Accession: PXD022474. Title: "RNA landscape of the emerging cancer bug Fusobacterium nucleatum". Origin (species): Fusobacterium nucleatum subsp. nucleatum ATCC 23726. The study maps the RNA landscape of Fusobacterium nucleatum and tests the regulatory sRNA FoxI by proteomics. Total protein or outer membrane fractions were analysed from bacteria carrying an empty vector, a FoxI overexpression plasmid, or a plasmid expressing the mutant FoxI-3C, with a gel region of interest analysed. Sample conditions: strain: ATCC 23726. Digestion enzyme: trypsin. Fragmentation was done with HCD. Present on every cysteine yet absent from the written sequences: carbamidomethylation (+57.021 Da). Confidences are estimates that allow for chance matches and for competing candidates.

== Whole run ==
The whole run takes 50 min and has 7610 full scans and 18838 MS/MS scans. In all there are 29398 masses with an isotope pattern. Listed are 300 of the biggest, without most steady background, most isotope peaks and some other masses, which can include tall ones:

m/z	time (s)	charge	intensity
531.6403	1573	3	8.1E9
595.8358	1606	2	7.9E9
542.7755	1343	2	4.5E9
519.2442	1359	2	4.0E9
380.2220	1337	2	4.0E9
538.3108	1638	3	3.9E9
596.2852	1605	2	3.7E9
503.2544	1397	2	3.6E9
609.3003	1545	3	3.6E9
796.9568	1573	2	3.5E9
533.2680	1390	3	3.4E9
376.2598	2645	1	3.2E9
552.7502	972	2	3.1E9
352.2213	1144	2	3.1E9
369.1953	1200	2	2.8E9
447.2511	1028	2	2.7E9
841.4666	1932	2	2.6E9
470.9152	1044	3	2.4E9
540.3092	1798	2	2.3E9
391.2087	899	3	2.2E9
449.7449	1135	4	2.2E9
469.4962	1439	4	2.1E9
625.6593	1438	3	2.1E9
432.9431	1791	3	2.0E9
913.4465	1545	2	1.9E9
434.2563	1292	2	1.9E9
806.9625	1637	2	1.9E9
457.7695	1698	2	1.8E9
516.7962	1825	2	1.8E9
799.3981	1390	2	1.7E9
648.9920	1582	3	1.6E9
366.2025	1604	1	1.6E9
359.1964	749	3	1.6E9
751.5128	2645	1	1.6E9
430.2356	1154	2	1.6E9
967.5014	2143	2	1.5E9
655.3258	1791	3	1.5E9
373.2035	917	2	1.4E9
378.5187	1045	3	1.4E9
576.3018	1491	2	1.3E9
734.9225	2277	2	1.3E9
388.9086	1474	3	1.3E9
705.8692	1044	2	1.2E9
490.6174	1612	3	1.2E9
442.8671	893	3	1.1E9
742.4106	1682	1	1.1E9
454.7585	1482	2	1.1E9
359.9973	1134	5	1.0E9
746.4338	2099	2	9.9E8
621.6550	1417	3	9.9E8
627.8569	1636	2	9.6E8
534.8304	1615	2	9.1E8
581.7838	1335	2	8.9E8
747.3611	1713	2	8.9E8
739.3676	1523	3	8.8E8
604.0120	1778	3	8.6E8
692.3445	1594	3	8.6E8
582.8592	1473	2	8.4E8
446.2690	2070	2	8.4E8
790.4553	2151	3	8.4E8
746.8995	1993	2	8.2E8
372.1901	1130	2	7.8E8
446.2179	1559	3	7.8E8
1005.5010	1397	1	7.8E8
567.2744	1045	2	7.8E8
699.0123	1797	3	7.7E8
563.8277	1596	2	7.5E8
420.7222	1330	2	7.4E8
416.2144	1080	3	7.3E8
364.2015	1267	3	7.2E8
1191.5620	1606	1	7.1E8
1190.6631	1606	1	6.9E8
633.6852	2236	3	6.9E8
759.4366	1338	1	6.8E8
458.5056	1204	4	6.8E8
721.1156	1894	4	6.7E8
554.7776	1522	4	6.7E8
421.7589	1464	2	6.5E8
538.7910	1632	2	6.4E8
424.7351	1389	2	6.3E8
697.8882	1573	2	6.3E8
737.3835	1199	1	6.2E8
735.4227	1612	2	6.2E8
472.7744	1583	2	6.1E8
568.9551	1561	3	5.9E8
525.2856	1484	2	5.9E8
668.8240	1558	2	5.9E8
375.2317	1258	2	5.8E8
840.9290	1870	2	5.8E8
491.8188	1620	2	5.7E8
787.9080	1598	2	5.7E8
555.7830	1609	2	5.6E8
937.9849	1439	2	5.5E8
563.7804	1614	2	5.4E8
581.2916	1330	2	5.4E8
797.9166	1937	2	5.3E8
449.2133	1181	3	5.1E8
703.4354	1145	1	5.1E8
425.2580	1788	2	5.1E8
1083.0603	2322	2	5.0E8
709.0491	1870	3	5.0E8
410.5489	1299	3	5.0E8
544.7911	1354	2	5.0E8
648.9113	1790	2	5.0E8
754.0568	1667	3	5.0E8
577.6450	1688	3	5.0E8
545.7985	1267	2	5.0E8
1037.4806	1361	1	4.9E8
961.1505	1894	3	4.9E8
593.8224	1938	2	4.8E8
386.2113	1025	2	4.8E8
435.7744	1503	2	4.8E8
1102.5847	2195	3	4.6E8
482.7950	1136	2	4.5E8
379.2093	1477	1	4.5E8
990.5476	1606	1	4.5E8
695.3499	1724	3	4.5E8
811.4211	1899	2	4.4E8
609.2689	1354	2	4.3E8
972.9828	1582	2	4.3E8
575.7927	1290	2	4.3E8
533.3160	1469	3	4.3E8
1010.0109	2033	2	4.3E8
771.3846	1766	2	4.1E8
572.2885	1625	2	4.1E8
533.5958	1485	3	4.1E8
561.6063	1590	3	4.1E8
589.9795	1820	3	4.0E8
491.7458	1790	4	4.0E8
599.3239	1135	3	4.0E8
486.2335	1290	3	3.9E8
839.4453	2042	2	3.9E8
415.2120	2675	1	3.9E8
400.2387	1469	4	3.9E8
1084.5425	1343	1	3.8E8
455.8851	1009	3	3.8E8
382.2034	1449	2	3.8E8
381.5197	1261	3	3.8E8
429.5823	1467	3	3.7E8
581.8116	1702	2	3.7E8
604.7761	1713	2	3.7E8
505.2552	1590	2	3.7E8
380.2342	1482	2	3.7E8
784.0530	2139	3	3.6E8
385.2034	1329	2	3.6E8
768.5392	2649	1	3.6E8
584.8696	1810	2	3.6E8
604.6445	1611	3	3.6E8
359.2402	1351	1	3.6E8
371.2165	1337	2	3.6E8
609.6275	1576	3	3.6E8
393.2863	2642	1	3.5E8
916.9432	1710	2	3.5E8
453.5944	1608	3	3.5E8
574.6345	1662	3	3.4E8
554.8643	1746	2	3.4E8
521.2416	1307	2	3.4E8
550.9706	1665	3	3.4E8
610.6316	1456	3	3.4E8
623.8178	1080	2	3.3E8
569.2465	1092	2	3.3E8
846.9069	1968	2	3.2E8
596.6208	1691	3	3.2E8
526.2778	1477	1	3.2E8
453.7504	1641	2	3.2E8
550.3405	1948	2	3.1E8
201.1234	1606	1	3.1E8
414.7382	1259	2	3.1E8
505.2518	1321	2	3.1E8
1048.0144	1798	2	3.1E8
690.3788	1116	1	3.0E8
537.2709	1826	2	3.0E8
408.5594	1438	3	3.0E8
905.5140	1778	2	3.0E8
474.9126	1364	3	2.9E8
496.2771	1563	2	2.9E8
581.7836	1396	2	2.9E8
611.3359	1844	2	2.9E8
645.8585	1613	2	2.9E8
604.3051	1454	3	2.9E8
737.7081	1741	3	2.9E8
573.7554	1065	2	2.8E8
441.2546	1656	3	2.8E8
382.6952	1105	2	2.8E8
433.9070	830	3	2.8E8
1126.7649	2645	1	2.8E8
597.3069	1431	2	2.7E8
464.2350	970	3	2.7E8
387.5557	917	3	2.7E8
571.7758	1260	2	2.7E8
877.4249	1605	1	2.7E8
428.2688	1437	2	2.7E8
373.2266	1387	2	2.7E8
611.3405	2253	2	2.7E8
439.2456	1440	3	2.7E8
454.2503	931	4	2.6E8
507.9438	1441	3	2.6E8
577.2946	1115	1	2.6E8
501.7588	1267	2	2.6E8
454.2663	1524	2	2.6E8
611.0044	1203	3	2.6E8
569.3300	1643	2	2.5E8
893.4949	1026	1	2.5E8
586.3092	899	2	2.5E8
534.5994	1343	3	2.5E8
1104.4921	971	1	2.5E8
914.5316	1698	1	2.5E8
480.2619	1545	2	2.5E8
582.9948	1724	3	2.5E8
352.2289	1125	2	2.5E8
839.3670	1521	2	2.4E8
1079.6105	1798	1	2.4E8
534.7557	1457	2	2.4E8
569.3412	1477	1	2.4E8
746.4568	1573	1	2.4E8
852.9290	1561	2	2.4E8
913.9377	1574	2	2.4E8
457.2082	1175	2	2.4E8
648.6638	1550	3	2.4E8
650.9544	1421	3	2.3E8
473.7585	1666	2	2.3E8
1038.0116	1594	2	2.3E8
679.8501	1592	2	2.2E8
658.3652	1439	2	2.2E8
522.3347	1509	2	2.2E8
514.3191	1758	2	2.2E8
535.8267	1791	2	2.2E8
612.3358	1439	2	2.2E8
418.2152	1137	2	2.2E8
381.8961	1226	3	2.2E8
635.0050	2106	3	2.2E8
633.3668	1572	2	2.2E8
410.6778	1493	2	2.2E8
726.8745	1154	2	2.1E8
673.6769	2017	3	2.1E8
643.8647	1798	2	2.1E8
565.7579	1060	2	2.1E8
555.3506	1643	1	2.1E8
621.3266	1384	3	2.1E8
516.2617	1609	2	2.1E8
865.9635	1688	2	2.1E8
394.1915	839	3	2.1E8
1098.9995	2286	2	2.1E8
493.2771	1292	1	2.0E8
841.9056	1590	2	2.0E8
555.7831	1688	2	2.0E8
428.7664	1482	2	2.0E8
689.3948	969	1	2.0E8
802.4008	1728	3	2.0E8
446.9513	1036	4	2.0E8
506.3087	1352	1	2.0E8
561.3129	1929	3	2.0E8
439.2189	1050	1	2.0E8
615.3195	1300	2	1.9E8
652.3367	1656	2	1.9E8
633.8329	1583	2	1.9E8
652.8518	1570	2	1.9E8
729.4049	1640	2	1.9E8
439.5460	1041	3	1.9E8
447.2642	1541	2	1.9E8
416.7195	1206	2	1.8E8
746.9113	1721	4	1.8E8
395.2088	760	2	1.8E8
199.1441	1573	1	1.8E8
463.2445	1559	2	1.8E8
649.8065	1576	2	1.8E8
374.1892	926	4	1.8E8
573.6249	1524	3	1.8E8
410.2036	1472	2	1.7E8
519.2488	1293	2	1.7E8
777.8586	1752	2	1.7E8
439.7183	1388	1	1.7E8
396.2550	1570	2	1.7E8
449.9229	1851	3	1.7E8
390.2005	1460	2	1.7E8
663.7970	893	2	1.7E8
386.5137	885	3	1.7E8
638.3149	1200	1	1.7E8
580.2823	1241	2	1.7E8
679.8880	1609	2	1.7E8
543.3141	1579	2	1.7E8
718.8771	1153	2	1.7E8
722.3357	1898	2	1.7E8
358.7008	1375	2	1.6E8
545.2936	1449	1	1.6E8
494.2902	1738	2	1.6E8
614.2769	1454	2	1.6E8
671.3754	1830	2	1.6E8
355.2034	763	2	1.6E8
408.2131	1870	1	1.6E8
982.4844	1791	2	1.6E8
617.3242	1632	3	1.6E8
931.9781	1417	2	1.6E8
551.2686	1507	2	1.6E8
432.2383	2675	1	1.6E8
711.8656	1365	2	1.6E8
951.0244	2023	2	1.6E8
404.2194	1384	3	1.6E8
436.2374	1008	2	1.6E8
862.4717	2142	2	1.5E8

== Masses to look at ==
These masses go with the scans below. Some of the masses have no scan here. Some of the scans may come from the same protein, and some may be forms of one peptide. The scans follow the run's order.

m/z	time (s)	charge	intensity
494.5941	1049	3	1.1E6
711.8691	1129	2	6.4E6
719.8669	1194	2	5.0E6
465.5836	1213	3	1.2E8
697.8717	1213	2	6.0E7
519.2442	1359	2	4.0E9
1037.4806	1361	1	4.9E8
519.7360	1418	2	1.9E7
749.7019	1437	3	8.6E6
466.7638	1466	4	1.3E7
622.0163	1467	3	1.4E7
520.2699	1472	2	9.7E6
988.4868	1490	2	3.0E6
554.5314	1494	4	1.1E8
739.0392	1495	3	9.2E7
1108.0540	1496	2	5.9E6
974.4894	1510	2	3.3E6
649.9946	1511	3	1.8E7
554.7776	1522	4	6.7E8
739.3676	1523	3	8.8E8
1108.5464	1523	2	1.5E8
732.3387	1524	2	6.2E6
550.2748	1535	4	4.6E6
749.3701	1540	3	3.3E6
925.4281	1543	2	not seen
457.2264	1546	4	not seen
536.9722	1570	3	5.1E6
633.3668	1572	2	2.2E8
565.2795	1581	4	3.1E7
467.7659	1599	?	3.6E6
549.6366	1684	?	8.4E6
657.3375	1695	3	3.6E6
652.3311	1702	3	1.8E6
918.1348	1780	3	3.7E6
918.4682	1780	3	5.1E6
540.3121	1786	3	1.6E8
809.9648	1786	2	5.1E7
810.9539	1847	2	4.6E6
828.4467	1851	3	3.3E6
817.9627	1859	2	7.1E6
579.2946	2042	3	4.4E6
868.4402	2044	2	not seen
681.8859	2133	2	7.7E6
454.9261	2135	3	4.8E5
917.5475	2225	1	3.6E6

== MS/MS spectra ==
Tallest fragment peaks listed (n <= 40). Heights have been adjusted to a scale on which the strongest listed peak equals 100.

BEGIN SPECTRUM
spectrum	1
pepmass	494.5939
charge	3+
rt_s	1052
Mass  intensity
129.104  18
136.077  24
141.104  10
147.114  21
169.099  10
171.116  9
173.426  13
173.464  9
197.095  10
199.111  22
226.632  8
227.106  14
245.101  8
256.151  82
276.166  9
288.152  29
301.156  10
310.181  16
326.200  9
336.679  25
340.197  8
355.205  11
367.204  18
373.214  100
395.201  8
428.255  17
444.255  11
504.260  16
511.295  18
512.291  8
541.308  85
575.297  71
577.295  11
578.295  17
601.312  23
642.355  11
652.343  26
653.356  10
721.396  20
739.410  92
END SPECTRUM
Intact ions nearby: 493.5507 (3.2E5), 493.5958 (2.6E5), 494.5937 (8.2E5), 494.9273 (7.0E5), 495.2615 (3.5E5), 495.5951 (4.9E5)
Candidate sequences:
1) AKEVM[Oxidation]PAPTPAPEK (prob. 99%)
Protein: Major outer membrane protein (HMPREF0397_1003, D5RCR8)
Peaks accounted for:
373.214  y3
739.410  y7
541.308  y5
575.297  b5
288.152  b5++
336.679  b6++
199.111  int. PT
147.114  y1
721.396  y7-H2O
511.295  b5-CH4SO
367.204  int. PAPT
129.104  y1-H2O
428.255  b4
504.260  int. KEVM[Oxidation]
227.106  int. PE
444.255  y4
355.205  y3-H2O
642.355  y6
141.104  int. PA-CO
169.099  int. PA
171.116  int. PT-CO
395.201  int. PAPE
245.101  int. M[Oxidation]P

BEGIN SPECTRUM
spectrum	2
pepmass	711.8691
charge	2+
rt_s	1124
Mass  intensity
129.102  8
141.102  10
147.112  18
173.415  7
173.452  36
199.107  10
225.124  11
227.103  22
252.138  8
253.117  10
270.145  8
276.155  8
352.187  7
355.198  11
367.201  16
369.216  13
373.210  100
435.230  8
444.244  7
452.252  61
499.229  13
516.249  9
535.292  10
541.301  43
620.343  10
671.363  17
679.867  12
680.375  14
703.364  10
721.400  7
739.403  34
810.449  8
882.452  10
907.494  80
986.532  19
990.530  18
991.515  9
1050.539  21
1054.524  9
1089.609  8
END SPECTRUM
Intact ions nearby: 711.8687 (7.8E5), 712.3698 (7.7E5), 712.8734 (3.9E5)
Candidate sequences:
1) [Formyl]-KEVMPAPTPAPEK (prob. 45%)
Protein: Major outer membrane protein (HMPREF0397_1003, D5RCR8), if the peptide is right
Peaks accounted for:
373.210  y3
907.494  y9
541.301  y5
739.403  y7
227.103  int. PE
1050.539  b10
147.112  y1
367.201  b3-H2O
499.229  b4-NH3
355.198  y3-H2O
535.292  int. PAPTPA
882.452  b8
703.364  prec-NH3++
199.107  int. PT
516.249  b4
810.449  y8
270.145  int. APT
276.155  y2
252.138  int. APT-H2O
129.102  a1
444.244  y4
721.400  y7-H2O

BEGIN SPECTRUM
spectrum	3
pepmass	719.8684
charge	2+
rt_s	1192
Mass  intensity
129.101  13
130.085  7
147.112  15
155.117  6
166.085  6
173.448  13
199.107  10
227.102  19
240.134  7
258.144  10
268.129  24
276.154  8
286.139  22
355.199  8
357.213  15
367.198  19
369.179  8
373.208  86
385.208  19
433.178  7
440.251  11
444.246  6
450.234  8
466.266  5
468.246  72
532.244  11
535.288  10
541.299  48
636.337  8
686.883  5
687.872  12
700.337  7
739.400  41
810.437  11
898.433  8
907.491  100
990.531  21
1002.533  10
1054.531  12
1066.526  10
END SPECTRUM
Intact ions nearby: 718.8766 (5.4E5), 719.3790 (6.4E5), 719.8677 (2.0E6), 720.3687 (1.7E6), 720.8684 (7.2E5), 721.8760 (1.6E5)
Against scan 1, this peptide measures about 43.04 Da lighter. The peaks in common include that scan's y1, y3, y4, y5 and y7. Shifted by that mass: that scan's b4 to 385.208 (b3 here).
Candidate sequences:
1) [Formyl]-KEVM[Oxidation]PAPTPAPEK (prob. 80%)
Protein: Major outer membrane protein (HMPREF0397_1003, D5RCR8), if the peptide is right
Peaks accounted for:
907.491  y9
373.208  y3
468.246  b4-CH4SO
541.299  y5
739.400  y7
268.129  b2-H2O
286.139  b2
990.531  y10-CH4SO
227.102  int. PE
367.198  b3-H2O
385.208  b3
147.112  y1
357.213  a3
129.101  a1
687.872  prec-CH4SO++
1054.531  y10
810.437  y8
532.244  b4
1002.533  b10-CH4SO
258.144  a2
199.107  int. PT
535.288  int. PAPTPA
1066.526  b10
355.199  y3-H2O
898.433  b8
276.154  y2
636.337  b6-CH4SO
700.337  b6
130.085  y1-NH3
444.246  y4

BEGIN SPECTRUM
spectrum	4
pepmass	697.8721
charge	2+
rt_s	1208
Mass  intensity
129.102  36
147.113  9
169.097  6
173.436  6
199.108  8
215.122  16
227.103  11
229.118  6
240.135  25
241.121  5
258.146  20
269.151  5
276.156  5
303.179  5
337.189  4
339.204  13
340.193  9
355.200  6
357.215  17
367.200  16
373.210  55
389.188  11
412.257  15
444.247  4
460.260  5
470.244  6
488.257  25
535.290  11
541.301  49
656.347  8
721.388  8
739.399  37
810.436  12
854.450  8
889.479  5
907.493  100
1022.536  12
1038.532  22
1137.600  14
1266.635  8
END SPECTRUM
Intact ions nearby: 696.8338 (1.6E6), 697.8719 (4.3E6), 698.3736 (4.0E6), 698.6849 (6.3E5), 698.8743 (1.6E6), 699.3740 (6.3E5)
Relative to scan 1, the neutral mass is about 87.03 Da lighter. Shared peaks include scan 1's y1, y3, y4, y5 and y7. Shifted by that mass: that scan's b5 to 488.257 (b4 here).
Candidate sequences:
1) KEVMPAPTPAPEK (prob. 99%)
Protein: Major outer membrane protein (HMPREF0397_1003, D5RCR8)
Peaks accounted for:
907.493  y9
373.210  y3
541.301  y5
739.399  y7
129.102  y1-H2O
488.257  b4
240.135  b2-H2O
1038.532  y10
258.146  b2
357.215  b3
367.200  int. PAPT
1137.600  y11
339.204  b3-H2O
1022.536  b10
810.436  y8
535.290  int. PAPTPA
227.103  int. PE
147.113  y1
854.450  b8
1266.635  y12
199.108  int. PT
656.347  b6
721.388  y7-H2O
470.244  b4-H2O
169.097  int. PA
355.200  y3-H2O
229.118  int. EV
276.156  y2
241.121  b2-NH3
460.260  a4
889.479  y9-H2O
444.247  y4

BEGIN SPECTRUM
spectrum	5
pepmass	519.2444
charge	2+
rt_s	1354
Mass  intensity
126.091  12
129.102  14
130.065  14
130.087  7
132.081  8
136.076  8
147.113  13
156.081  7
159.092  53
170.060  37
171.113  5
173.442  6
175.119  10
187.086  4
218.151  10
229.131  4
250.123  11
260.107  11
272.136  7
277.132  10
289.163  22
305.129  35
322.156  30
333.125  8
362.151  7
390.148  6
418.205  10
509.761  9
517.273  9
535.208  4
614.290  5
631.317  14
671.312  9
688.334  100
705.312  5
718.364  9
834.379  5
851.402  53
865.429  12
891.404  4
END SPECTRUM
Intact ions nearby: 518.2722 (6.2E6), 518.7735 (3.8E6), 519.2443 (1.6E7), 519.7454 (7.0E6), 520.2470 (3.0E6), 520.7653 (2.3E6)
Candidate sequences:
1) WYGNVENR (prob. 99%)
Protein: Major outer membrane protein (HMPREF0397_1003, D5RCR8)
Peaks accounted for:
688.334  y6
851.402  y7
159.092  Imm-W
322.156  a2
289.163  y2
631.317  y5
418.205  y3
175.119  y1
517.273  y4
671.312  y6-NH3
136.076  Imm-Y
272.136  y2-NH3
834.379  y7-NH3
614.290  y5-NH3

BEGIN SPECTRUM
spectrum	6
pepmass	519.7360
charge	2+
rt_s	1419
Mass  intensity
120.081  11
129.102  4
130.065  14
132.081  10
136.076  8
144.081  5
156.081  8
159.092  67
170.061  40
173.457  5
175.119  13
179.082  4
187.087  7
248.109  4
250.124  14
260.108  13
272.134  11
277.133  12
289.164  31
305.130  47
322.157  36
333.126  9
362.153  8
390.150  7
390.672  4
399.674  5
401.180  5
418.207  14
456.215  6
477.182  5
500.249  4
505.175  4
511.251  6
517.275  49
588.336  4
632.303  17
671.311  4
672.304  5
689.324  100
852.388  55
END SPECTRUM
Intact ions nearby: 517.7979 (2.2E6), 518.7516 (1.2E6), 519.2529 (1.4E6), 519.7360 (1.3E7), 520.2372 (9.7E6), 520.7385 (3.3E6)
Against scan 5, the neutral mass is about 0.98 Da heavier. Recurring here: scan 5's y1, y2, y3 and y4. Moved by the same mass: scan 5's y5 to 632.303, y6 to 689.324, y7 to 852.388.
Candidate sequences:
1) WYGN[Deamidated]VENR (prob. 99%)
Protein: Major outer membrane protein (HMPREF0397_1003, D5RCR8)
Peaks accounted for:
689.324  y6
159.092  Imm-W
852.388  y7
517.275  y4
322.157  a2
289.164  y2
632.303  y5
418.207  y3
175.119  y1
272.134  y2-NH3
136.076  Imm-Y
401.180  y3-NH3
672.304  y6-NH3
505.175  b4-NH3
671.311  y6-H2O
500.249  y4-NH3

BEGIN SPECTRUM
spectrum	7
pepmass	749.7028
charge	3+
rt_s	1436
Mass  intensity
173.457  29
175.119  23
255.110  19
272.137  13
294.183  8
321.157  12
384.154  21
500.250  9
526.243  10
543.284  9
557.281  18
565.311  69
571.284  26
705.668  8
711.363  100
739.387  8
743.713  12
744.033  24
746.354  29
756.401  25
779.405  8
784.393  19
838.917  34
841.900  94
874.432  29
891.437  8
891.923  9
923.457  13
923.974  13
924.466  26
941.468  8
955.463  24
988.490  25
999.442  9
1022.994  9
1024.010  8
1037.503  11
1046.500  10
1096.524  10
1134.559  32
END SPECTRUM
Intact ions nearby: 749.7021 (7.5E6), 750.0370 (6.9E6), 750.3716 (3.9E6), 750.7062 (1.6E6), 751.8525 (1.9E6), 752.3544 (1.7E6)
Candidate sequences:
1) DREVAPAW[Dioxidation]RPNGSVDVQYR (prob. 85%)
Protein: Major outer membrane protein (HMPREF0397_1003, D5RCR8)
Peaks accounted for:
711.363  y18+++
841.900  b15++
565.311  y4
838.917  y14++
1134.559  y10
746.354  y12-NH3++
874.432  y15++
571.284  b5
988.490  y17++
955.463  b17++
744.033  prec-NH3+++
175.119  y1
384.154  b3-NH3
255.110  b2-NH3
784.393  b14++
557.281  b9++
272.137  b2
923.457  y8
923.974  y16++
321.157  y2-NH3
1037.503  y9
1096.524  b9-NH3
500.250  b4
891.437  b16++
779.405  y6
739.387  b7

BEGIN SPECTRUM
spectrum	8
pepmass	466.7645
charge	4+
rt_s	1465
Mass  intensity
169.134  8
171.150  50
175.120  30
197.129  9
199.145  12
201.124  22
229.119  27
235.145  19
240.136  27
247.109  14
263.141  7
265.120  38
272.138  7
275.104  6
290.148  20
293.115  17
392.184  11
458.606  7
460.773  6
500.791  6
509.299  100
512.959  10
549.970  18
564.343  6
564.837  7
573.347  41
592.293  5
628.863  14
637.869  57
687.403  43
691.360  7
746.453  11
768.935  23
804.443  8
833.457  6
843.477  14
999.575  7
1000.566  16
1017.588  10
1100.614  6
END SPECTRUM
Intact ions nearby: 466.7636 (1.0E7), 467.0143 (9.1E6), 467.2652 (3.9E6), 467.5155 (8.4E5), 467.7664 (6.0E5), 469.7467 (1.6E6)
Candidate sequences:
1) VVEYVEKPVIVYRDR (prob. 99%)
Protein: Major outer membrane protein (HMPREF0397_1003, D5RCR8)
Peaks accounted for:
509.299  y8++
637.869  y10++
171.150  a2
687.403  y11++
573.347  y9++
265.120  int. EY-CO
175.120  y1
229.119  int. VE
768.935  y12++
201.124  int. VE-CO
290.148  y2
235.145  int. YV-CO
293.115  int. EY
1000.566  y8-NH3
628.863  y10-H2O++
199.145  b2
392.184  int. VEY
512.959  y12+++
1017.588  y8
197.129  int. PV
169.134  int. PV-CO
804.443  y6-NH3
691.360  y5-NH3
999.575  y8-H2O
272.138  y2-H2O
458.606  y11+++
263.141  int. YV
564.837  y9-NH3++
460.773  y7++
833.457  y13++
564.343  y9-H2O++
275.104  int. EY-H2O
592.293  y4-NH3

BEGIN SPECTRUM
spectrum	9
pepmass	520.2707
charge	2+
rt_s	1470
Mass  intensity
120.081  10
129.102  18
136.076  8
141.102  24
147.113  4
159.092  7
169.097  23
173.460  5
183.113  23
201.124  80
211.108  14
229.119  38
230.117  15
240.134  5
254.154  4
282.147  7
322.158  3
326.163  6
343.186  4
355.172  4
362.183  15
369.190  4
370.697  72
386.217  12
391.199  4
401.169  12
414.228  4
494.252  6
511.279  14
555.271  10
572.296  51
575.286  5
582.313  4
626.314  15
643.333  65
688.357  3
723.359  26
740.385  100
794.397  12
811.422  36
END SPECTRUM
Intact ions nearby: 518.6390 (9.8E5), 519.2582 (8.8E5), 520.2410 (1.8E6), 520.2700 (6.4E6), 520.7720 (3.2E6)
Candidate sequences:
1) EVAPAWRPN (prob. 99%)
Protein: Major outer membrane protein (HMPREF0397_1003, D5RCR8)
Peaks accounted for:
740.385  y6
201.124  a2
370.697  y6++
643.333  y5
572.296  y4
229.119  b2
811.422  y7
723.359  y6-NH3
141.102  int. AP-CO
169.097  int. AP
230.117  y2
362.183  y6-NH3++
211.108  b2-H2O
511.279  int. PAWR
794.397  y7-NH3
386.217  y3
555.271  y4-NH3
282.147  b3-H2O
159.092  Imm-W
240.134  int. APA
369.190  y3-NH3
414.228  int. AWR
343.186  int. WR

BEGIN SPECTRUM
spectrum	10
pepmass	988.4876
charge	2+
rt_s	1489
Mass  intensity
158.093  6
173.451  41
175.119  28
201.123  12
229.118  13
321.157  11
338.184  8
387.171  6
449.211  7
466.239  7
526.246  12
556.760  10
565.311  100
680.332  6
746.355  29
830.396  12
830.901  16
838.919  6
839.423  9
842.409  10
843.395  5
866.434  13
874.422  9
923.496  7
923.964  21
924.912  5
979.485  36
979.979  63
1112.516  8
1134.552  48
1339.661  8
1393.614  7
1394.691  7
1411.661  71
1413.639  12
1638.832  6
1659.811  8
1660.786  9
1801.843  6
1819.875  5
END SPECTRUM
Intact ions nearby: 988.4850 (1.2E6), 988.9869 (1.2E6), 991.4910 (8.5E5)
Against scan 7, this peptide measures about 271.13 Da lighter. Recurring here: scan 7's y1, y4, y10, y14++, y15++ and y16++. Shifted by that mass: that scan's b4 to 229.118 (b2 here).
Candidate sequences:
1) EVAPAW[Dioxidation]RPNGSVDVQYR (prob. 85%)
Protein: Major outer membrane protein (HMPREF0397_1003, D5RCR8)
Peaks accounted for:
565.311  y4
1411.661  b13
979.979  prec-NH3++
1134.552  y10
979.485  prec-H2O++
746.355  y12-NH3++
175.119  y1
923.964  y16++
830.901  y14-NH3++ 13C
229.118  b2
866.434  y7
830.396  y14-NH3++
201.123  a2
321.157  y2-NH3
842.409  b7
839.423  y14++ 13C
874.422  y15++
1659.811  y14-NH3
338.184  y2
466.239  y3
449.211  y3-NH3
158.093  y1-NH3
1801.843  b16
680.332  y5
838.919  y14++

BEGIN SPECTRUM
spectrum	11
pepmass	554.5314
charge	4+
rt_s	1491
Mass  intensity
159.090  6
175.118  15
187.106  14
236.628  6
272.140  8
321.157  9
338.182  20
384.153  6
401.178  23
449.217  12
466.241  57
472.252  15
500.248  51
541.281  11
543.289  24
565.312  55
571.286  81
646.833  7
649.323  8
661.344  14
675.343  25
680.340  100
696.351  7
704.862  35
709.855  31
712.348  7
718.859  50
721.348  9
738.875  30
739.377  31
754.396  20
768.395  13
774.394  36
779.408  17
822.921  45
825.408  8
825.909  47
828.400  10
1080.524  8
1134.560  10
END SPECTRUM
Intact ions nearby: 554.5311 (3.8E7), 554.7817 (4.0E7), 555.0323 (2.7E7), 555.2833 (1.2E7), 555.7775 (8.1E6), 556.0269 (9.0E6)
Relative to scan 7, this peptide measures about 31.99 Da lighter. Shared peaks include that scan's b2, b4, b5, b7, y1, y4, y6 and y10. Shifted by that mass, divided by the ion's charge: that scan's b9++ to 541.281, b14++ to 768.395, b15++ to 825.909, y14++ to 822.921.
Candidate sequences:
1) DREVAPAWRPNGSVDVQYR (prob. 99%)
Protein: Major outer membrane protein (HMPREF0397_1003, D5RCR8)
Peaks accounted for:
680.340  y5
571.286  b5
466.241  y3
565.312  y4
500.248  b4
718.859  b13++
825.909  b15++
822.921  y14++
774.394  y13++
709.855  b13-H2O++
739.377  b7
738.875  y12++
675.343  b12++
543.289  a5
401.178  b3
338.182  y2
779.408  y6
472.252  a4
175.118  y1
768.395  b14++
449.217  y3-NH3
541.281  b9++
1134.560  y10
321.157  y2-NH3
272.140  b2
646.833  b11++
384.153  b3-NH3
159.090  Imm-W

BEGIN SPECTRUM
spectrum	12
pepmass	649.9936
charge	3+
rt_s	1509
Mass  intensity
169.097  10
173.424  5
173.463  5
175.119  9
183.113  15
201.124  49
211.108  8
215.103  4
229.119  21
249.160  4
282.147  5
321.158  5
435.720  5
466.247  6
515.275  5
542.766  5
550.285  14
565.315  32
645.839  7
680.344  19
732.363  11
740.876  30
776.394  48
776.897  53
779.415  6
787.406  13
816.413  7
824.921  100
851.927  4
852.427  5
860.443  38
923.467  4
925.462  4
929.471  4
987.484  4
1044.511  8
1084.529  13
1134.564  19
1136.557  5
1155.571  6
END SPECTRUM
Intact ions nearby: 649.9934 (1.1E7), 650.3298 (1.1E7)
Compared with scan 10, this peptide measures about 28.00 Da lighter. Shared peaks include that scan's b2, y1, y3, y4, y5 and y10. Shifted by that mass, divided by the ion's charge: that scan's y14++ to 824.921.
Candidate sequences:
1) EVAPAW[Trp->Kynurenin]RPNGSVDVQYR (prob. 90%)
Protein: Major outer membrane protein (HMPREF0397_1003, D5RCR8)
Peaks accounted for:
824.921  y14++
776.897  y13++ 13C
201.124  a2
776.394  y13++
860.443  y15++
565.315  y4
740.876  y12++
229.119  b2
680.344  y5
1134.564  y10
550.285  y14+++
732.363  y12-NH3++
169.097  int. AP
175.119  y1
211.108  b2-H2O
816.413  y14-NH3++
645.839  y11++
466.247  y3
779.415  y6
852.427  y15-NH3++ 13C
515.275  int. PAW[Trp->Kynurenin]R
282.147  b3-H2O
321.158  y2-NH3
851.927  y15-NH3++
215.103  int. VD
923.467  y8

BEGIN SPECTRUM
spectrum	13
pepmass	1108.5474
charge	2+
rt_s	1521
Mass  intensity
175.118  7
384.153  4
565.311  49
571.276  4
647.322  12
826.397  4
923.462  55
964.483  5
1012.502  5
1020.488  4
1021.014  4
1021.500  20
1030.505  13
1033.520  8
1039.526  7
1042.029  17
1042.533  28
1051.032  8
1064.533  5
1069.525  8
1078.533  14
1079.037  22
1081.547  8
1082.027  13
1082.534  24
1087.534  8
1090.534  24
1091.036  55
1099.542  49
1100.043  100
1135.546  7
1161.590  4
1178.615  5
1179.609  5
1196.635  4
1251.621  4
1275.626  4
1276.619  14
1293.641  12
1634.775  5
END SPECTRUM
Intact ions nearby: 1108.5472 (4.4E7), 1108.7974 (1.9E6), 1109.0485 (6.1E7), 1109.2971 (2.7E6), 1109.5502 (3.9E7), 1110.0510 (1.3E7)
Relative to scan 11, the neutral mass is about 0.98 Da heavier. Shared peaks include that scan's b5, y1 and y4. Shifted by that mass, divided by the ion's charge: that scan's b11++ to 647.322, b15++ to 826.397, y10 to 1135.546.
Candidate sequences:
1) DREVAPAWRPN[Deamidated]GSVDVQYR (prob. 90%)
Protein: Major outer membrane protein (HMPREF0397_1003, D5RCR8)
Peaks accounted for:
1100.043  prec-NH3++
923.462  y8
1099.542  prec-H2O++
565.311  y4
1042.533  y18-NH3++
1021.500  b18++
1042.029  y18-H2O++
1276.619  b11-NH3
1293.641  b11
647.322  b11++
1081.547  b9
1051.032  y18++
175.118  y1
1135.546  y10
1179.609  b10 13C
1178.615  b10
1634.775  b15-NH3
964.483  y17-NH3++
1064.533  b9-NH3
1012.502  b18-H2O++
826.397  b15++
1275.626  b11-H2O
571.276  b5
384.153  b3-NH3
1020.488  y9-H2O
1161.590  b10-NH3

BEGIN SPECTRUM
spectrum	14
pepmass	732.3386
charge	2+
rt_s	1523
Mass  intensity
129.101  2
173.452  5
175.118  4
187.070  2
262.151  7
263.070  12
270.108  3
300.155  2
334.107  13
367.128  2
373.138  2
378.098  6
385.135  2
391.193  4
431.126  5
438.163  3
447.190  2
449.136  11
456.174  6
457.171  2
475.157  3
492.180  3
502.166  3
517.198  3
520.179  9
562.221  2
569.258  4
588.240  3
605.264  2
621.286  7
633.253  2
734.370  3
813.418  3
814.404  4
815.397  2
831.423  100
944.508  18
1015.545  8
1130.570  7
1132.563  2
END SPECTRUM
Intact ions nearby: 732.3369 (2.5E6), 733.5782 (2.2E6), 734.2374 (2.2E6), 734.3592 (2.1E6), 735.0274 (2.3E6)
Candidate sequences:
1) ADM[Oxidation]DALPITEESR (prob. 99%)
Protein: Amidohydrolase (HMPREF0397_0234, D5RAJ9)
Peaks accounted for:
831.423  y7
944.508  y8
334.107  b3
263.070  int. DM[Oxidation]
449.136  b4
520.179  b5
1015.545  y9
1130.570  y10
262.151  y2
621.286  y5
456.174  b5-CH4SO
378.098  int. DM[Oxidation]D
431.126  b4-H2O
814.404  y7-NH3
569.258  b6-CH4SO
175.118  y1
391.193  y3
492.180  a5
502.166  b5-H2O
734.370  y6
813.418  y7-H2O
270.108  b3-CH4SO
300.155  int. DAL
605.264  a6
633.253  b6
447.190  int. M[Oxidation]DAL
187.070  b2
385.135  b4-CH4SO

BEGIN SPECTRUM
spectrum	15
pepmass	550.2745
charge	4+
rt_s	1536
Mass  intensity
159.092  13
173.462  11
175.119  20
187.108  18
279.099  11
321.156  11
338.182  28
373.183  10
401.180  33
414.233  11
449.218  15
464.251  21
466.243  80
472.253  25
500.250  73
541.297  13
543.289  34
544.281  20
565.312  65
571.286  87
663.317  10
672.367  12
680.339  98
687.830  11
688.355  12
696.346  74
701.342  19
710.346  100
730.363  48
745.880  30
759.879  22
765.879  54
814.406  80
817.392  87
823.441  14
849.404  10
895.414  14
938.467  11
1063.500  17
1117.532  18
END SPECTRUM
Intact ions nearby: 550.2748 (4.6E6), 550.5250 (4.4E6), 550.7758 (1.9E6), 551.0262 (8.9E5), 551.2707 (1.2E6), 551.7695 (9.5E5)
Compared with scan 11, this peptide measures about 17.03 Da lighter. Shared peaks include that scan's b3, b4, b5, y1, y2, y3, y4 and y5. Shifted by that mass, divided by the ion's charge: that scan's b13++ to 710.346, b14++ to 759.879, b15++ to 817.392, y10 to 1117.532, y12++ to 730.363.
Candidate sequences:
1) DREVAPAWRPN[Ammonia-loss]GSVDVQYR (prob. 70%)
Protein: Major outer membrane protein (HMPREF0397_1003, D5RCR8), if the peptide is right
Peaks accounted for:
710.346  b13++
680.339  y5
817.392  b15++
571.286  b5
466.243  y3
814.406  y14++
500.250  b4
565.312  y4
765.879  y13++
730.363  y12++
543.289  a5
401.180  b3
338.182  y2
472.253  a4
759.879  b14++
175.119  y1
701.342  b13-H2O++
187.108  int. SV
1117.532  y10
449.218  y3-NH3
159.092  Imm-W
321.156  y2-NH3
373.183  a3
663.317  y5-NH3

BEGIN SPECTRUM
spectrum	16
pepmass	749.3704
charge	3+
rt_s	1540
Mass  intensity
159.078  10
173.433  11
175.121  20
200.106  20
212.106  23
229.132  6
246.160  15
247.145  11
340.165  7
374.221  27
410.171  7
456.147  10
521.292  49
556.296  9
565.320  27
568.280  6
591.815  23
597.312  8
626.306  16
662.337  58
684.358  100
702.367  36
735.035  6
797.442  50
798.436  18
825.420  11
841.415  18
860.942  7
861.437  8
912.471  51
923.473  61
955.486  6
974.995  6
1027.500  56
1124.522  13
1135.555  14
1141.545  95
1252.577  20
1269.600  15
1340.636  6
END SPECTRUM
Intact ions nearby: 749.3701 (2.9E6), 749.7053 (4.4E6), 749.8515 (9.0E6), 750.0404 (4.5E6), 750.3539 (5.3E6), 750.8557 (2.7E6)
Candidate sequences:
1) DREVTPAWRPN[Deamidated]GSVDVQYR (prob. 60%)
Protein: a variant or close relative of Major outer membrane protein (HMPREF0397_1003, D5RCR8), if the peptide is right
Peaks accounted for:
923.473  y8
662.337  b11++
1027.500  b18-H2O++
565.320  y4
175.121  y1
841.415  b15++
1135.555  y10
556.296  b9++
955.486  b8
568.280  y10++

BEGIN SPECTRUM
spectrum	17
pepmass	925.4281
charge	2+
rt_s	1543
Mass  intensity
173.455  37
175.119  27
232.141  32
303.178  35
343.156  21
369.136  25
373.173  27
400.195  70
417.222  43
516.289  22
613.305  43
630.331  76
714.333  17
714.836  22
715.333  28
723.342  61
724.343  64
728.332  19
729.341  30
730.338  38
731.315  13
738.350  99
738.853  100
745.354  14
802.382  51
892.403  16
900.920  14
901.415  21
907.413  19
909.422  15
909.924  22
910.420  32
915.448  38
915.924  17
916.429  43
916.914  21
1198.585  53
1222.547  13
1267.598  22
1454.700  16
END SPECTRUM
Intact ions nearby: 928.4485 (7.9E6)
Candidate sequences:
1) KEDPASPWLGDNVNAGR with an aluminium ion in place of three protons (+23.958 Da) (unlocalised) (prob. 90%)
Protein: Major outer membrane protein (HMPREF0397_1003, D5RCR8)
Peaks accounted for:
630.331  y6
400.195  y4-NH3
1198.585  y11
802.382  y8
417.222  y4
916.429  prec-H2O++
613.305  y6-NH3
303.178  y3
232.141  y2
175.119  y1
369.136  a3
516.289  y5
916.914  prec-NH3++
728.332  y7-NH3
745.354  y7

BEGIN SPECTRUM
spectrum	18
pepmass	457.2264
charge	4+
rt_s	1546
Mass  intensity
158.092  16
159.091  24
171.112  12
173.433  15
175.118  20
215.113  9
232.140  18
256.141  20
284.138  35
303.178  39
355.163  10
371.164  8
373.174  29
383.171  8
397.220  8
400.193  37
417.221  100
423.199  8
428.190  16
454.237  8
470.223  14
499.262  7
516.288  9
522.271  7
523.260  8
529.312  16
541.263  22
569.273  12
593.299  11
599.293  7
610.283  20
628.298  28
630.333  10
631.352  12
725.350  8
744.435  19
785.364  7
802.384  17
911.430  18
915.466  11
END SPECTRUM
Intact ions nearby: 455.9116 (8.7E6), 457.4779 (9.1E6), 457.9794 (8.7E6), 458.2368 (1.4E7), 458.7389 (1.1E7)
Compared with scan 17, the neutral mass is about 23.97 Da lighter. Recurring here: scan 17's y1, y2, y3, y4, y5, y6 and y8.
Candidate sequences:
1) KEDPASPWLGDNVNAGR (prob. 99%)
Protein: Major outer membrane protein (HMPREF0397_1003, D5RCR8)
Peaks accounted for:
417.221  y4
303.178  y3
400.193  y4-NH3
284.138  int. PW
373.174  b3
628.298  b6
159.091  Imm-W
541.263  b5
610.283  b6-H2O
175.118  y1
232.140  y2
911.430  b8
802.384  y8
158.092  y1-NH3
470.223  b4
569.273  int. PWLGD
171.112  int. LG
915.466  y9
355.163  b3-H2O
630.333  y6
215.113  y2-NH3
516.288  y5
523.260  b5-H2O
725.350  b7
785.364  y8-NH3
499.262  y5-NH3

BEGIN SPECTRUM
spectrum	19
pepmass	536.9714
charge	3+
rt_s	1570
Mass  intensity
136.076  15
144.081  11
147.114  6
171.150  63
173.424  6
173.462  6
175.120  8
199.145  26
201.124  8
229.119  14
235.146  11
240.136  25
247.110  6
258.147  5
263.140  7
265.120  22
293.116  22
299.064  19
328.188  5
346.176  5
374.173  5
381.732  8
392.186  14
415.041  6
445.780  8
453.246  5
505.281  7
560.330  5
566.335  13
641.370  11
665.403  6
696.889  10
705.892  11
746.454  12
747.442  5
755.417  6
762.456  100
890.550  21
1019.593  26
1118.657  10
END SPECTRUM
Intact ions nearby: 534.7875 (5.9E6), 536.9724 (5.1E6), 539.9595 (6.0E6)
Candidate sequences: unknown

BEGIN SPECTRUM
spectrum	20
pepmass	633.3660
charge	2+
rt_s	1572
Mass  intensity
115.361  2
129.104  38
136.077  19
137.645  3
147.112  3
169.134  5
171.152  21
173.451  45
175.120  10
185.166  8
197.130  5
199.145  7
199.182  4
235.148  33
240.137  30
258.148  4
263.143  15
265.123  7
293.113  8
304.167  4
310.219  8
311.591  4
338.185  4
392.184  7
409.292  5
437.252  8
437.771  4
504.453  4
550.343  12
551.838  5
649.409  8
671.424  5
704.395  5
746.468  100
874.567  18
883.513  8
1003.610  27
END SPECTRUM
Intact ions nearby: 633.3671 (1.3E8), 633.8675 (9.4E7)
Candidate sequences:
1) YVEKPVIVYR (prob. 99%)
Protein: Major outer membrane protein (HMPREF0397_1003, D5RCR8)
Peaks accounted for:
746.468  y6
235.148  a2
240.137  int. EK-H2O
1003.610  y8
136.077  Imm-Y
874.567  y7
263.143  b2
550.343  y4
175.120  y1
437.252  y3
649.409  y5
392.184  b3
197.130  int. PV
169.134  int. PV-CO
551.838  y9++
338.185  y2
437.771  y7++
258.148  int. EK

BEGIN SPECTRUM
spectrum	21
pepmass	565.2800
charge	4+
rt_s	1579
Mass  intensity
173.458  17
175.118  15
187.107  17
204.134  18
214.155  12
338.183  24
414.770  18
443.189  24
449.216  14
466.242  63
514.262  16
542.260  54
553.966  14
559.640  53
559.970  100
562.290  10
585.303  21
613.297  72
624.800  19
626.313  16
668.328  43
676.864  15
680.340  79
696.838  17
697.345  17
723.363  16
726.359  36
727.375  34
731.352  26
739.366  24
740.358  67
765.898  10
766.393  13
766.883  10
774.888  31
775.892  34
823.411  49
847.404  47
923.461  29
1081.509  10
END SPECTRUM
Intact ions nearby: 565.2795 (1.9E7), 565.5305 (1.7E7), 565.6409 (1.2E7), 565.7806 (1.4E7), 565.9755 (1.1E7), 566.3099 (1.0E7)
Candidate sequences: unknown

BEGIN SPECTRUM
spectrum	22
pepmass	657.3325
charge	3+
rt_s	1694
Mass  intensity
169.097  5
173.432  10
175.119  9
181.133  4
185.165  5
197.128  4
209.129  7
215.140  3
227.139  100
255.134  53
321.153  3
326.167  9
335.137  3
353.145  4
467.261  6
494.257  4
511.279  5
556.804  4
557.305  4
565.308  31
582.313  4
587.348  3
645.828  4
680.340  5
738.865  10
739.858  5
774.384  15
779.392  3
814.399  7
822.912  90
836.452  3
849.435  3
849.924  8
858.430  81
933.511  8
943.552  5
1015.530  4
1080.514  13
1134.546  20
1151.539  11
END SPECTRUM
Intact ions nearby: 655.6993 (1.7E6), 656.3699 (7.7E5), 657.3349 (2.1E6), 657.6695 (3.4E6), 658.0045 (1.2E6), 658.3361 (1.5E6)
Relative to scan 10, this peptide measures about 5.98 Da lighter. Shared peaks include that scan's y1, y4 and y10.
Candidate sequences:
1) [Delta:H(2)C(2)]-EVAPAWRPNGSVDVQYR (prob. 90%)
Protein: Major outer membrane protein (HMPREF0397_1003, D5RCR8)
Peaks accounted for:
227.139  a2
822.912  y14++
858.430  y15++
255.134  b2
565.308  y4
1134.546  y10
774.384  y13++
738.865  y12++
326.167  b3
175.119  y1
849.924  y15-NH3++
814.399  y14-NH3++
680.340  b6
169.097  int. AP
511.279  int. PAWR
494.257  b5
645.828  b12++
321.153  y2-NH3
849.435  y15-H2O++
836.452  b7
779.392  y6

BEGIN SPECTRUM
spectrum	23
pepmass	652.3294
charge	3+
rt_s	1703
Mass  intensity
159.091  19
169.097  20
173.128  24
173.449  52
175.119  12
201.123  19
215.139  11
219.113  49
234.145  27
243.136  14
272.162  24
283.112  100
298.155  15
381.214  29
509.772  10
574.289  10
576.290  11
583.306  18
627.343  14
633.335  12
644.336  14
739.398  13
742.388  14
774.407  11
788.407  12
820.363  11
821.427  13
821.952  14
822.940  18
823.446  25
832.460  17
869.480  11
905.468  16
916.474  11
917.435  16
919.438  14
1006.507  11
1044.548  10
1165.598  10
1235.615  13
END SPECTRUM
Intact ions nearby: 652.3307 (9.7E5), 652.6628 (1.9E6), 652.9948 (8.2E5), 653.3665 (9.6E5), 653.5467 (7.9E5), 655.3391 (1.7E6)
Candidate sequences:
1) M[Oxidation]YPALKNDHELFVFSK (prob. 90%)
Protein: Amidohydrolase (HMPREF0397_0234, D5RAJ9)
Peaks accounted for:
283.112  a2
381.214  y3
234.145  y2
823.446  y14++ 13C
822.940  y14++
627.343  y5
1235.615  y10
869.480  y7
774.407  y13++

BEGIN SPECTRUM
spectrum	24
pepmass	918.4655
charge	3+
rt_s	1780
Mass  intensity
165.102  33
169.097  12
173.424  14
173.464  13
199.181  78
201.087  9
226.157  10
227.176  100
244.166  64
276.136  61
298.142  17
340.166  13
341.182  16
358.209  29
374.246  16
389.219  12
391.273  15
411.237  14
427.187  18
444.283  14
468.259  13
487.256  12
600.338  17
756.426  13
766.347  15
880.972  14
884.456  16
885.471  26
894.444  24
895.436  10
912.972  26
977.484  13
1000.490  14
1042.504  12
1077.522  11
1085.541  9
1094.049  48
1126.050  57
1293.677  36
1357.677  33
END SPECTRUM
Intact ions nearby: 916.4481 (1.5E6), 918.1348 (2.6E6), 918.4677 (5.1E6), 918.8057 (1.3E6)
Candidate sequences:
1) LLFQPAEEGPGGAKPM[Oxidation]IDEGVLENPK isolated at M+1 (prob. 85%)
2) LLFQ[Deamidated]PAEEGPGGAKPM[Oxidation]IDEGVLENPK (prob. 10%)
Protein: Amidohydrolase (HMPREF0397_0234, D5RAJ9)
Peaks accounted for under the best match:
227.176  b2
199.181  a2
244.166  y2
276.136  int. FQ
1126.050  y22++
1094.049  y22-CH4SO++
1293.677  y12-CH4SO
1357.677  y12
358.209  y3
885.471  y8
912.972  y18++
298.142  int. PAE
600.338  y5
884.456  y17++
374.246  b3
341.182  y3-NH3
1000.490  y9
411.237  int. PGGAK
977.484  y19++
756.426  y7
487.256  y4
169.097  int. PA
389.219  int. LFQ
1077.522  y21++
226.157  y2-H2O
201.087  int. AE

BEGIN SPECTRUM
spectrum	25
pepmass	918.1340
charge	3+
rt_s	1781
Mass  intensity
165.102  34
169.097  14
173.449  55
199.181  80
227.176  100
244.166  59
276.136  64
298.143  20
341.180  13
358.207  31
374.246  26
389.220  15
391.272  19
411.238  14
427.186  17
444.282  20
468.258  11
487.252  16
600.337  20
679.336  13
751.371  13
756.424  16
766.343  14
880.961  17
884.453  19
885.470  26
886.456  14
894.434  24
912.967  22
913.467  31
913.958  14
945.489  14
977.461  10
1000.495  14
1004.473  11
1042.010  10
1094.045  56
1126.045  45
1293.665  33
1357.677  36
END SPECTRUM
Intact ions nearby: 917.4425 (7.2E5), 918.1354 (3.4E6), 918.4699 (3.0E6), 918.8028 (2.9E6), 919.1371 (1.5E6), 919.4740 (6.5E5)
Candidate sequences:
1) LLFQPAEEGPGGAKPM[Oxidation]IDEGVLENPK (prob. 99%)
Protein: Amidohydrolase (HMPREF0397_0234, D5RAJ9)
Peaks accounted for:
227.176  b2
199.181  a2
276.136  int. FQ
244.166  y2
1126.045  y22++
1357.677  y12
1293.665  y12-CH4SO
913.467  y18++ 13C
358.207  y3
374.246  b3
885.470  y8
912.967  y18++
600.337  y5
298.143  int. PAE
884.453  y17++
427.186  int. PAEE
880.961  y18-CH4SO++
756.424  y7
487.252  y4
389.220  int. LFQ
169.097  int. PA
1000.495  y9
411.238  int. PGGAK
679.336  y12++
341.180  y3-NH3
1042.010  y20++

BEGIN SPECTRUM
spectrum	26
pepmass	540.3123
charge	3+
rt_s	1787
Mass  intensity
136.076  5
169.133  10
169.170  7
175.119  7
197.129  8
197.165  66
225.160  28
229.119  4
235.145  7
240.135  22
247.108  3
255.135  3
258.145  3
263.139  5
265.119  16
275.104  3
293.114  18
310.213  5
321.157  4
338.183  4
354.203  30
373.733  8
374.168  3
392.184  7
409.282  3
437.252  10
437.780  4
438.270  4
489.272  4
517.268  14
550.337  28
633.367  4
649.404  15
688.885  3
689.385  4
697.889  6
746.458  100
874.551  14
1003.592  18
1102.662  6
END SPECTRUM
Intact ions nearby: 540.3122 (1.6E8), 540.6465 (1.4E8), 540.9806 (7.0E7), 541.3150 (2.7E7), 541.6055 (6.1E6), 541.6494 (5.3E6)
Relative to scan 20, this peptide measures about 353.20 Da heavier. Shared peaks include scan 20's y2, y3, y4, y5, y6, y7, y7++ and y8.
Candidate sequences:
1) [Delta:H(2)C(2)]-VVEYVEKPVIVYR (prob. 85%)
Protein: Major outer membrane protein (HMPREF0397_1003, D5RCR8)
Peaks accounted for:
746.458  y6
197.165  a2
354.203  b3
225.160  b2
550.337  y4
240.135  int. EK-H2O
1003.592  y8
293.114  int. EY
265.119  int. EY-CO
649.404  y5
874.551  y7
517.268  b4
437.252  y3
169.133  int. PV-CO
373.733  y6++
197.129  int. PV
392.184  int. VEY
175.119  y1
235.145  int. YV-CO
1102.662  y9
697.889  y11++
310.213  int. PVI
263.139  int. YV
136.076  Imm-Y
489.272  a4
229.119  int. VE
338.183  y2
437.780  y7++
321.157  y2-NH3
633.367  y10++
689.385  y11-H2O++ 13C
258.145  int. EK
688.885  y11-H2O++
275.104  int. EY-H2O
409.282  int. PVIV

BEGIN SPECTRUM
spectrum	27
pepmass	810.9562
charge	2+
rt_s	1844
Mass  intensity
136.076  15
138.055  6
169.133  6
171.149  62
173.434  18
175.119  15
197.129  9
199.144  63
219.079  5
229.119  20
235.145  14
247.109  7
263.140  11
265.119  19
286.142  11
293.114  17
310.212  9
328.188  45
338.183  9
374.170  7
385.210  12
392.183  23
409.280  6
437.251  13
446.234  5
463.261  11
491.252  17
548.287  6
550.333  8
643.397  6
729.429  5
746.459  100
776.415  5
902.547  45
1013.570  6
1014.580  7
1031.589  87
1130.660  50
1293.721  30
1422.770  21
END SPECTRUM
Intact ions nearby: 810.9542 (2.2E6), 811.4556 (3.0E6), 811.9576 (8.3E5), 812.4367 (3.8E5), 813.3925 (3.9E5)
Relative to scan 26, this peptide measures about 1.98 Da heavier. Shared peaks include that scan's y1, y2, y3, y4 and y6.
Candidate sequences:
1) VVEYVEK[Formyl]PVIVYR (prob. 90%)
Protein: Major outer membrane protein (HMPREF0397_1003, D5RCR8)
Peaks accounted for:
746.459  y6
1031.589  y8
199.144  b2
171.149  a2
1130.660  y9
328.188  b3
902.547  y7
1293.721  y10
392.183  int. VEY
1422.770  y11
229.119  int. VE
265.119  int. EY-CO
491.252  b4
293.114  int. EY
136.076  Imm-Y
175.119  y1
235.145  int. YV-CO
437.251  y3
385.210  int. VEK[Formyl]
286.142  int. EK[Formyl]
263.140  int. YV
338.183  y2
197.129  int. PV
310.212  int. PVI
550.333  y4
1014.580  y8-H2O 13C
374.170  int. VEY-H2O
409.280  int. PVIV
1013.570  y8-H2O
169.133  int. PV-CO
729.429  y6-NH3

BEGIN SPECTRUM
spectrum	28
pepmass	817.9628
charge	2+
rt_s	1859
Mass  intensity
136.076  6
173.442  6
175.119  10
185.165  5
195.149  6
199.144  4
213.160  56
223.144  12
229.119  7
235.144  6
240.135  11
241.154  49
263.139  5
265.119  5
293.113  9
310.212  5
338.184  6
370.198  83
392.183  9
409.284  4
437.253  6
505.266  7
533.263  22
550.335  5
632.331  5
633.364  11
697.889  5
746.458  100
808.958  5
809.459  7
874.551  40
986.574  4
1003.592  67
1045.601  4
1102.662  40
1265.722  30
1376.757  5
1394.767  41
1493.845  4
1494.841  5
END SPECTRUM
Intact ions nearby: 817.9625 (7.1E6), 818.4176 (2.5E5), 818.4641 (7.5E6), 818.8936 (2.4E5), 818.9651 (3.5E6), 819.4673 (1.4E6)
Relative to scan 27, this peptide measures about 14.01 Da heavier. Shared peaks include scan 27's y1, y2, y3, y4 and y6.
Candidate sequences:
1) [Acetyl]-VVEYVEKPVIVYR (prob. 75%)
Protein: Major outer membrane protein (HMPREF0397_1003, D5RCR8), if the peptide is right
Peaks accounted for:
746.458  y6
370.198  b3
1003.592  y8
213.160  a2
241.154  b2
1394.767  y11
1102.662  y9
874.551  y7
1265.722  y10
533.263  b4
223.144  b2-H2O
633.364  y10++
175.119  y1
392.183  int. VEY
293.113  int. EY
809.459  prec-NH3++
229.119  int. VE
505.266  a4
437.253  y3
136.076  Imm-Y
235.144  int. YV-CO
338.184  y2
808.958  prec-H2O++
1376.757  y11-H2O
697.889  y11++
632.331  b5
263.139  int. YV
550.335  y4
310.212  int. PVI
265.119  int. EY-CO
1494.841  y12 13C
986.574  y8-NH3
409.284  int. PVIV
1493.845  y12

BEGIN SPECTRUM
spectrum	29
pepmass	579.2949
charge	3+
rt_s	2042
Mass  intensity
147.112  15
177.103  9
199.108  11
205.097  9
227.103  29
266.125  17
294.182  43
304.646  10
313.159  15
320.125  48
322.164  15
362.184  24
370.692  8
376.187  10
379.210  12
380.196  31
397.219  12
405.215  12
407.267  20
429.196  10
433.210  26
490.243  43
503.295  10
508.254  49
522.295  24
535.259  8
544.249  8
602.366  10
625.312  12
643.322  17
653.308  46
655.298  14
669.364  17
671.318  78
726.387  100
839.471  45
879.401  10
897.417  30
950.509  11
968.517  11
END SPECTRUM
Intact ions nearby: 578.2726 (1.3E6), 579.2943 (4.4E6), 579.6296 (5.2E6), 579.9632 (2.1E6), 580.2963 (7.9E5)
Candidate sequences:
1) ELHQYPELGFDLFK (prob. 99%)
Protein: Amidohydrolase (HMPREF0397_0234, D5RAJ9)
Peaks accounted for:
726.387  y6
671.318  b5
508.254  b4
320.125  int. GFD
653.308  b5-H2O
839.471  y7
490.243  b4-H2O
294.182  y2
380.196  b3
897.417  b7
227.103  int. PE
433.210  int. LGFD
362.184  b3-H2O
522.295  y4
407.267  y3
669.364  y5
266.125  int. HQ
643.322  a5
147.112  y1
379.210  int. LHQ
950.509  y8-H2O
968.517  y8
199.108  int. PE-CO
376.187  int. FDL
879.401  b7-H2O
177.103  int. GF-CO
205.097  int. GF

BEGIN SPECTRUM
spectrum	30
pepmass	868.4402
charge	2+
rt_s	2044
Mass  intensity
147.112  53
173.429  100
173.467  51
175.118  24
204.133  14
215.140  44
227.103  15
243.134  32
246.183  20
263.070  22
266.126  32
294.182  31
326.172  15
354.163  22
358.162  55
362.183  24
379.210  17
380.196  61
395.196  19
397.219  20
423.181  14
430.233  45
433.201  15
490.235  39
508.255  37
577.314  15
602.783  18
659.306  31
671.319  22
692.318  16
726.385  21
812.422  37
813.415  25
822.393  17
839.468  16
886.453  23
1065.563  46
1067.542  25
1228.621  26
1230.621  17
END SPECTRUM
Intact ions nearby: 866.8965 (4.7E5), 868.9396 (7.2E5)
The same neutral mass as scan 29, in a different charge state and at about the same time. Recurring here: that scan's b3, b4, b5, y1, y2, y6 and y7.
Candidate sequences:
1) ELHQYPELGFDLFK (prob. 99%)
Protein: Amidohydrolase (HMPREF0397_0234, D5RAJ9)
Peaks accounted for:
380.196  b3
147.112  y1
1065.563  y9
215.140  a2
490.235  b4-H2O
508.255  b4
243.134  b2
294.182  y2
659.306  int. PELGFD
1228.621  y10
362.183  b3-H2O
671.319  b5
726.385  y6
379.210  int. LHQ
839.468  y7

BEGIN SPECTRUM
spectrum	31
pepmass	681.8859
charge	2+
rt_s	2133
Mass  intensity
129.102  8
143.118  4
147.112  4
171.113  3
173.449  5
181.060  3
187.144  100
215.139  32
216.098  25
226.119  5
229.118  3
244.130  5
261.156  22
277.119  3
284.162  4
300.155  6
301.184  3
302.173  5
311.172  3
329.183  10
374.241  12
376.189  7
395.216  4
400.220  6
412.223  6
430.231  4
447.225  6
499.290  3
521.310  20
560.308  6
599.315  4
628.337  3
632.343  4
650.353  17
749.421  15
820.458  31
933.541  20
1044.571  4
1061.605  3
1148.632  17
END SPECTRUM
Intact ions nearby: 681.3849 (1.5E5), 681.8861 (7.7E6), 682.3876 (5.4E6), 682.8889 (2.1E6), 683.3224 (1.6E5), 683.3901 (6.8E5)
Candidate sequences:
1) TLSQLAVEFLNK (prob. 99%)
Protein: Amidohydrolase (HMPREF0397_0234, D5RAJ9)
Peaks accounted for:
187.144  a2
215.139  b2
820.458  y7
216.098  int. SQ
261.156  y2
933.541  y8
521.310  y4
650.353  y5
1148.632  y10
749.421  y6
374.241  y3
329.183  int. LSQ
129.102  y1-H2O
376.189  int. VEF
412.223  b4-H2O
300.155  int. AVE
447.225  int. AVEF
400.220  int. SQLA
244.130  y2-NH3
302.173  b3
147.112  y1
1044.571  y9-NH3
143.118  int. AV-CO
430.231  b4
284.162  b3-H2O
632.343  y5-H2O
171.113  int. AV
311.172  int. LSQ-H2O
277.119  int. EF
229.118  int. VE
1061.605  y9

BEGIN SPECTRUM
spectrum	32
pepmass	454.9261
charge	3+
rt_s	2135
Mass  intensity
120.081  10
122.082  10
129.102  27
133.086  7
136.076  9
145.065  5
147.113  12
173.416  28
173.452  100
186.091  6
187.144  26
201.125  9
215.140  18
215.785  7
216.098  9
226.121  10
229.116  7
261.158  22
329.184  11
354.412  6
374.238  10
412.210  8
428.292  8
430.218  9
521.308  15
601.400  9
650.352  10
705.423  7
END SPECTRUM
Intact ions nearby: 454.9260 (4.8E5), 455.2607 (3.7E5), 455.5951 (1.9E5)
The same neutral mass as scan 31, at another charge and at about the same time. Recurring here: that scan's b2, y1, y2, y3, y4 and y5.
Candidate sequences:
1) TLSQLAVEFLNK (prob. 99%)
Protein: Amidohydrolase (HMPREF0397_0234, D5RAJ9)
Peaks accounted for:
129.102  y1-H2O
187.144  a2
261.158  y2
215.140  b2
521.308  y4
147.113  y1
329.184  int. LSQ
374.238  y3
120.081  Imm-F
650.352  y5

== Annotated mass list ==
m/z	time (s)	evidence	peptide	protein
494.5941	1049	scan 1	AKEVM[Oxidation]PAPTPAPEK	Major outer membrane protein (D5RCR8)
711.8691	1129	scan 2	[Formyl]-KEVMPAPTPAPEK (only a guess)	Major outer membrane protein (D5RCR8), if the peptide is right
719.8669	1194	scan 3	[Formyl]-KEVM[Oxidation]PAPTPAPEK (uncertain)	Major outer membrane protein (D5RCR8), if the peptide is right
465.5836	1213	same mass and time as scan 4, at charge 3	KEVMPAPTPAPEK	Major outer membrane protein (D5RCR8)
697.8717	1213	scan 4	KEVMPAPTPAPEK	Major outer membrane protein (D5RCR8)
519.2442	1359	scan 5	WYGNVENR	Major outer membrane protein (D5RCR8)
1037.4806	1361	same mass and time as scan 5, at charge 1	WYGNVENR	Major outer membrane protein (D5RCR8)
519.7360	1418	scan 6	WYGN[Deamidated]VENR	Major outer membrane protein (D5RCR8)
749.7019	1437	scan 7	DREVAPAW[Dioxidation]RPNGSVDVQYR	Major outer membrane protein (D5RCR8)
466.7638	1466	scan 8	VVEYVEKPVIVYRDR	Major outer membrane protein (D5RCR8)
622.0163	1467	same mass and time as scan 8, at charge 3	VVEYVEKPVIVYRDR	Major outer membrane protein (D5RCR8)
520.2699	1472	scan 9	EVAPAWRPN	Major outer membrane protein (D5RCR8)
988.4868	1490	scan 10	EVAPAW[Dioxidation]RPNGSVDVQYR	Major outer membrane protein (D5RCR8)
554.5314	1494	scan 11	DREVAPAWRPNGSVDVQYR	Major outer membrane protein (D5RCR8)
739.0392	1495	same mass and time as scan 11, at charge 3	DREVAPAWRPNGSVDVQYR	Major outer membrane protein (D5RCR8)
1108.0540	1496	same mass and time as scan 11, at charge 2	DREVAPAWRPNGSVDVQYR	Major outer membrane protein (D5RCR8)
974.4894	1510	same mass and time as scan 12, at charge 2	EVAPAW[Trp->Kynurenin]RPNGSVDVQYR	Major outer membrane protein (D5RCR8)
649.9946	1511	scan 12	EVAPAW[Trp->Kynurenin]RPNGSVDVQYR	Major outer membrane protein (D5RCR8)
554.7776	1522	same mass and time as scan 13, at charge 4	DREVAPAWRPN[Deamidated]GSVDVQYR	Major outer membrane protein (D5RCR8)
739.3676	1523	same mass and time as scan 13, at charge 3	DREVAPAWRPN[Deamidated]GSVDVQYR	Major outer membrane protein (D5RCR8)
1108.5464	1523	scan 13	DREVAPAWRPN[Deamidated]GSVDVQYR	Major outer membrane protein (D5RCR8)
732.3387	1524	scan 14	ADM[Oxidation]DALPITEESR	Amidohydrolase (D5RAJ9)
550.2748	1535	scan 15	DREVAPAWRPN[Ammonia-loss]GSVDVQYR (uncertain)	Major outer membrane protein (D5RCR8), if the peptide is right
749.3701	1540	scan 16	DREVTPAWRPN[Deamidated]GSVDVQYR (uncertain)	a variant or close relative of Major outer membrane protein (D5RCR8), if the peptide is right
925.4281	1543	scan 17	KEDPASPWLGDNVNAGR and an aluminium ion in place of three protons (+23.958 Da), position not fixed by the fragments	Major outer membrane protein (D5RCR8)
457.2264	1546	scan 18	KEDPASPWLGDNVNAGR	Major outer membrane protein (D5RCR8)
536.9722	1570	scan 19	unknown	-
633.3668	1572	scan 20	YVEKPVIVYR	Major outer membrane protein (D5RCR8)
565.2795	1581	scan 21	unknown	-
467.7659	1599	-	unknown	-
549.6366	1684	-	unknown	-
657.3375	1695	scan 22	[Delta:H(2)C(2)]-EVAPAWRPNGSVDVQYR	Major outer membrane protein (D5RCR8)
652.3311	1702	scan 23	M[Oxidation]YPALKNDHELFVFSK	Amidohydrolase (D5RAJ9)
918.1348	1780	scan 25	LLFQPAEEGPGGAKPM[Oxidation]IDEGVLENPK	Amidohydrolase (D5RAJ9)
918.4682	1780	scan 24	LLFQPAEEGPGGAKPM[Oxidation]IDEGVLENPK isolated at M+1	Amidohydrolase (D5RAJ9)
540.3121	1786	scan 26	[Delta:H(2)C(2)]-VVEYVEKPVIVYR	Major outer membrane protein (D5RCR8)
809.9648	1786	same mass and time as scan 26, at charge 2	[Delta:H(2)C(2)]-VVEYVEKPVIVYR	Major outer membrane protein (D5RCR8)
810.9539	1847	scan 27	VVEYVEK[Formyl]PVIVYR	Major outer membrane protein (D5RCR8)
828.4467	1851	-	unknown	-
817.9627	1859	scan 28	[Acetyl]-VVEYVEKPVIVYR (uncertain)	Major outer membrane protein (D5RCR8), if the peptide is right
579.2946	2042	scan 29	ELHQYPELGFDLFK	Amidohydrolase (D5RAJ9)
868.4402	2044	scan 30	ELHQYPELGFDLFK	Amidohydrolase (D5RAJ9)
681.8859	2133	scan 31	TLSQLAVEFLNK	Amidohydrolase (D5RAJ9)
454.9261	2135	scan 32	TLSQLAVEFLNK	Amidohydrolase (D5RAJ9)
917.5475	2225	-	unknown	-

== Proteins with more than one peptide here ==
- Scans 1, 4, 5, 6, 7, 8, 9, 10, 11, 12, 13, 17, 18, 20, 22, 26 and 27: 10 peptides of Major outer membrane protein (HMPREF0397_1003, D5RCR8). These scans cover residues 20-73 and 77-93 of its 368 residues. Scans 2, 3, 15, 16 and 28 may belong here too.
- Scans 14, 23, 24, 25, 29, 30, 31 and 32: 5 peptides of Amidohydrolase (HMPREF0397_0234, D5RAJ9). These scans cover residues 22-35, 77-89, 132-157, 297-312 and 382-393 of its 393 residues.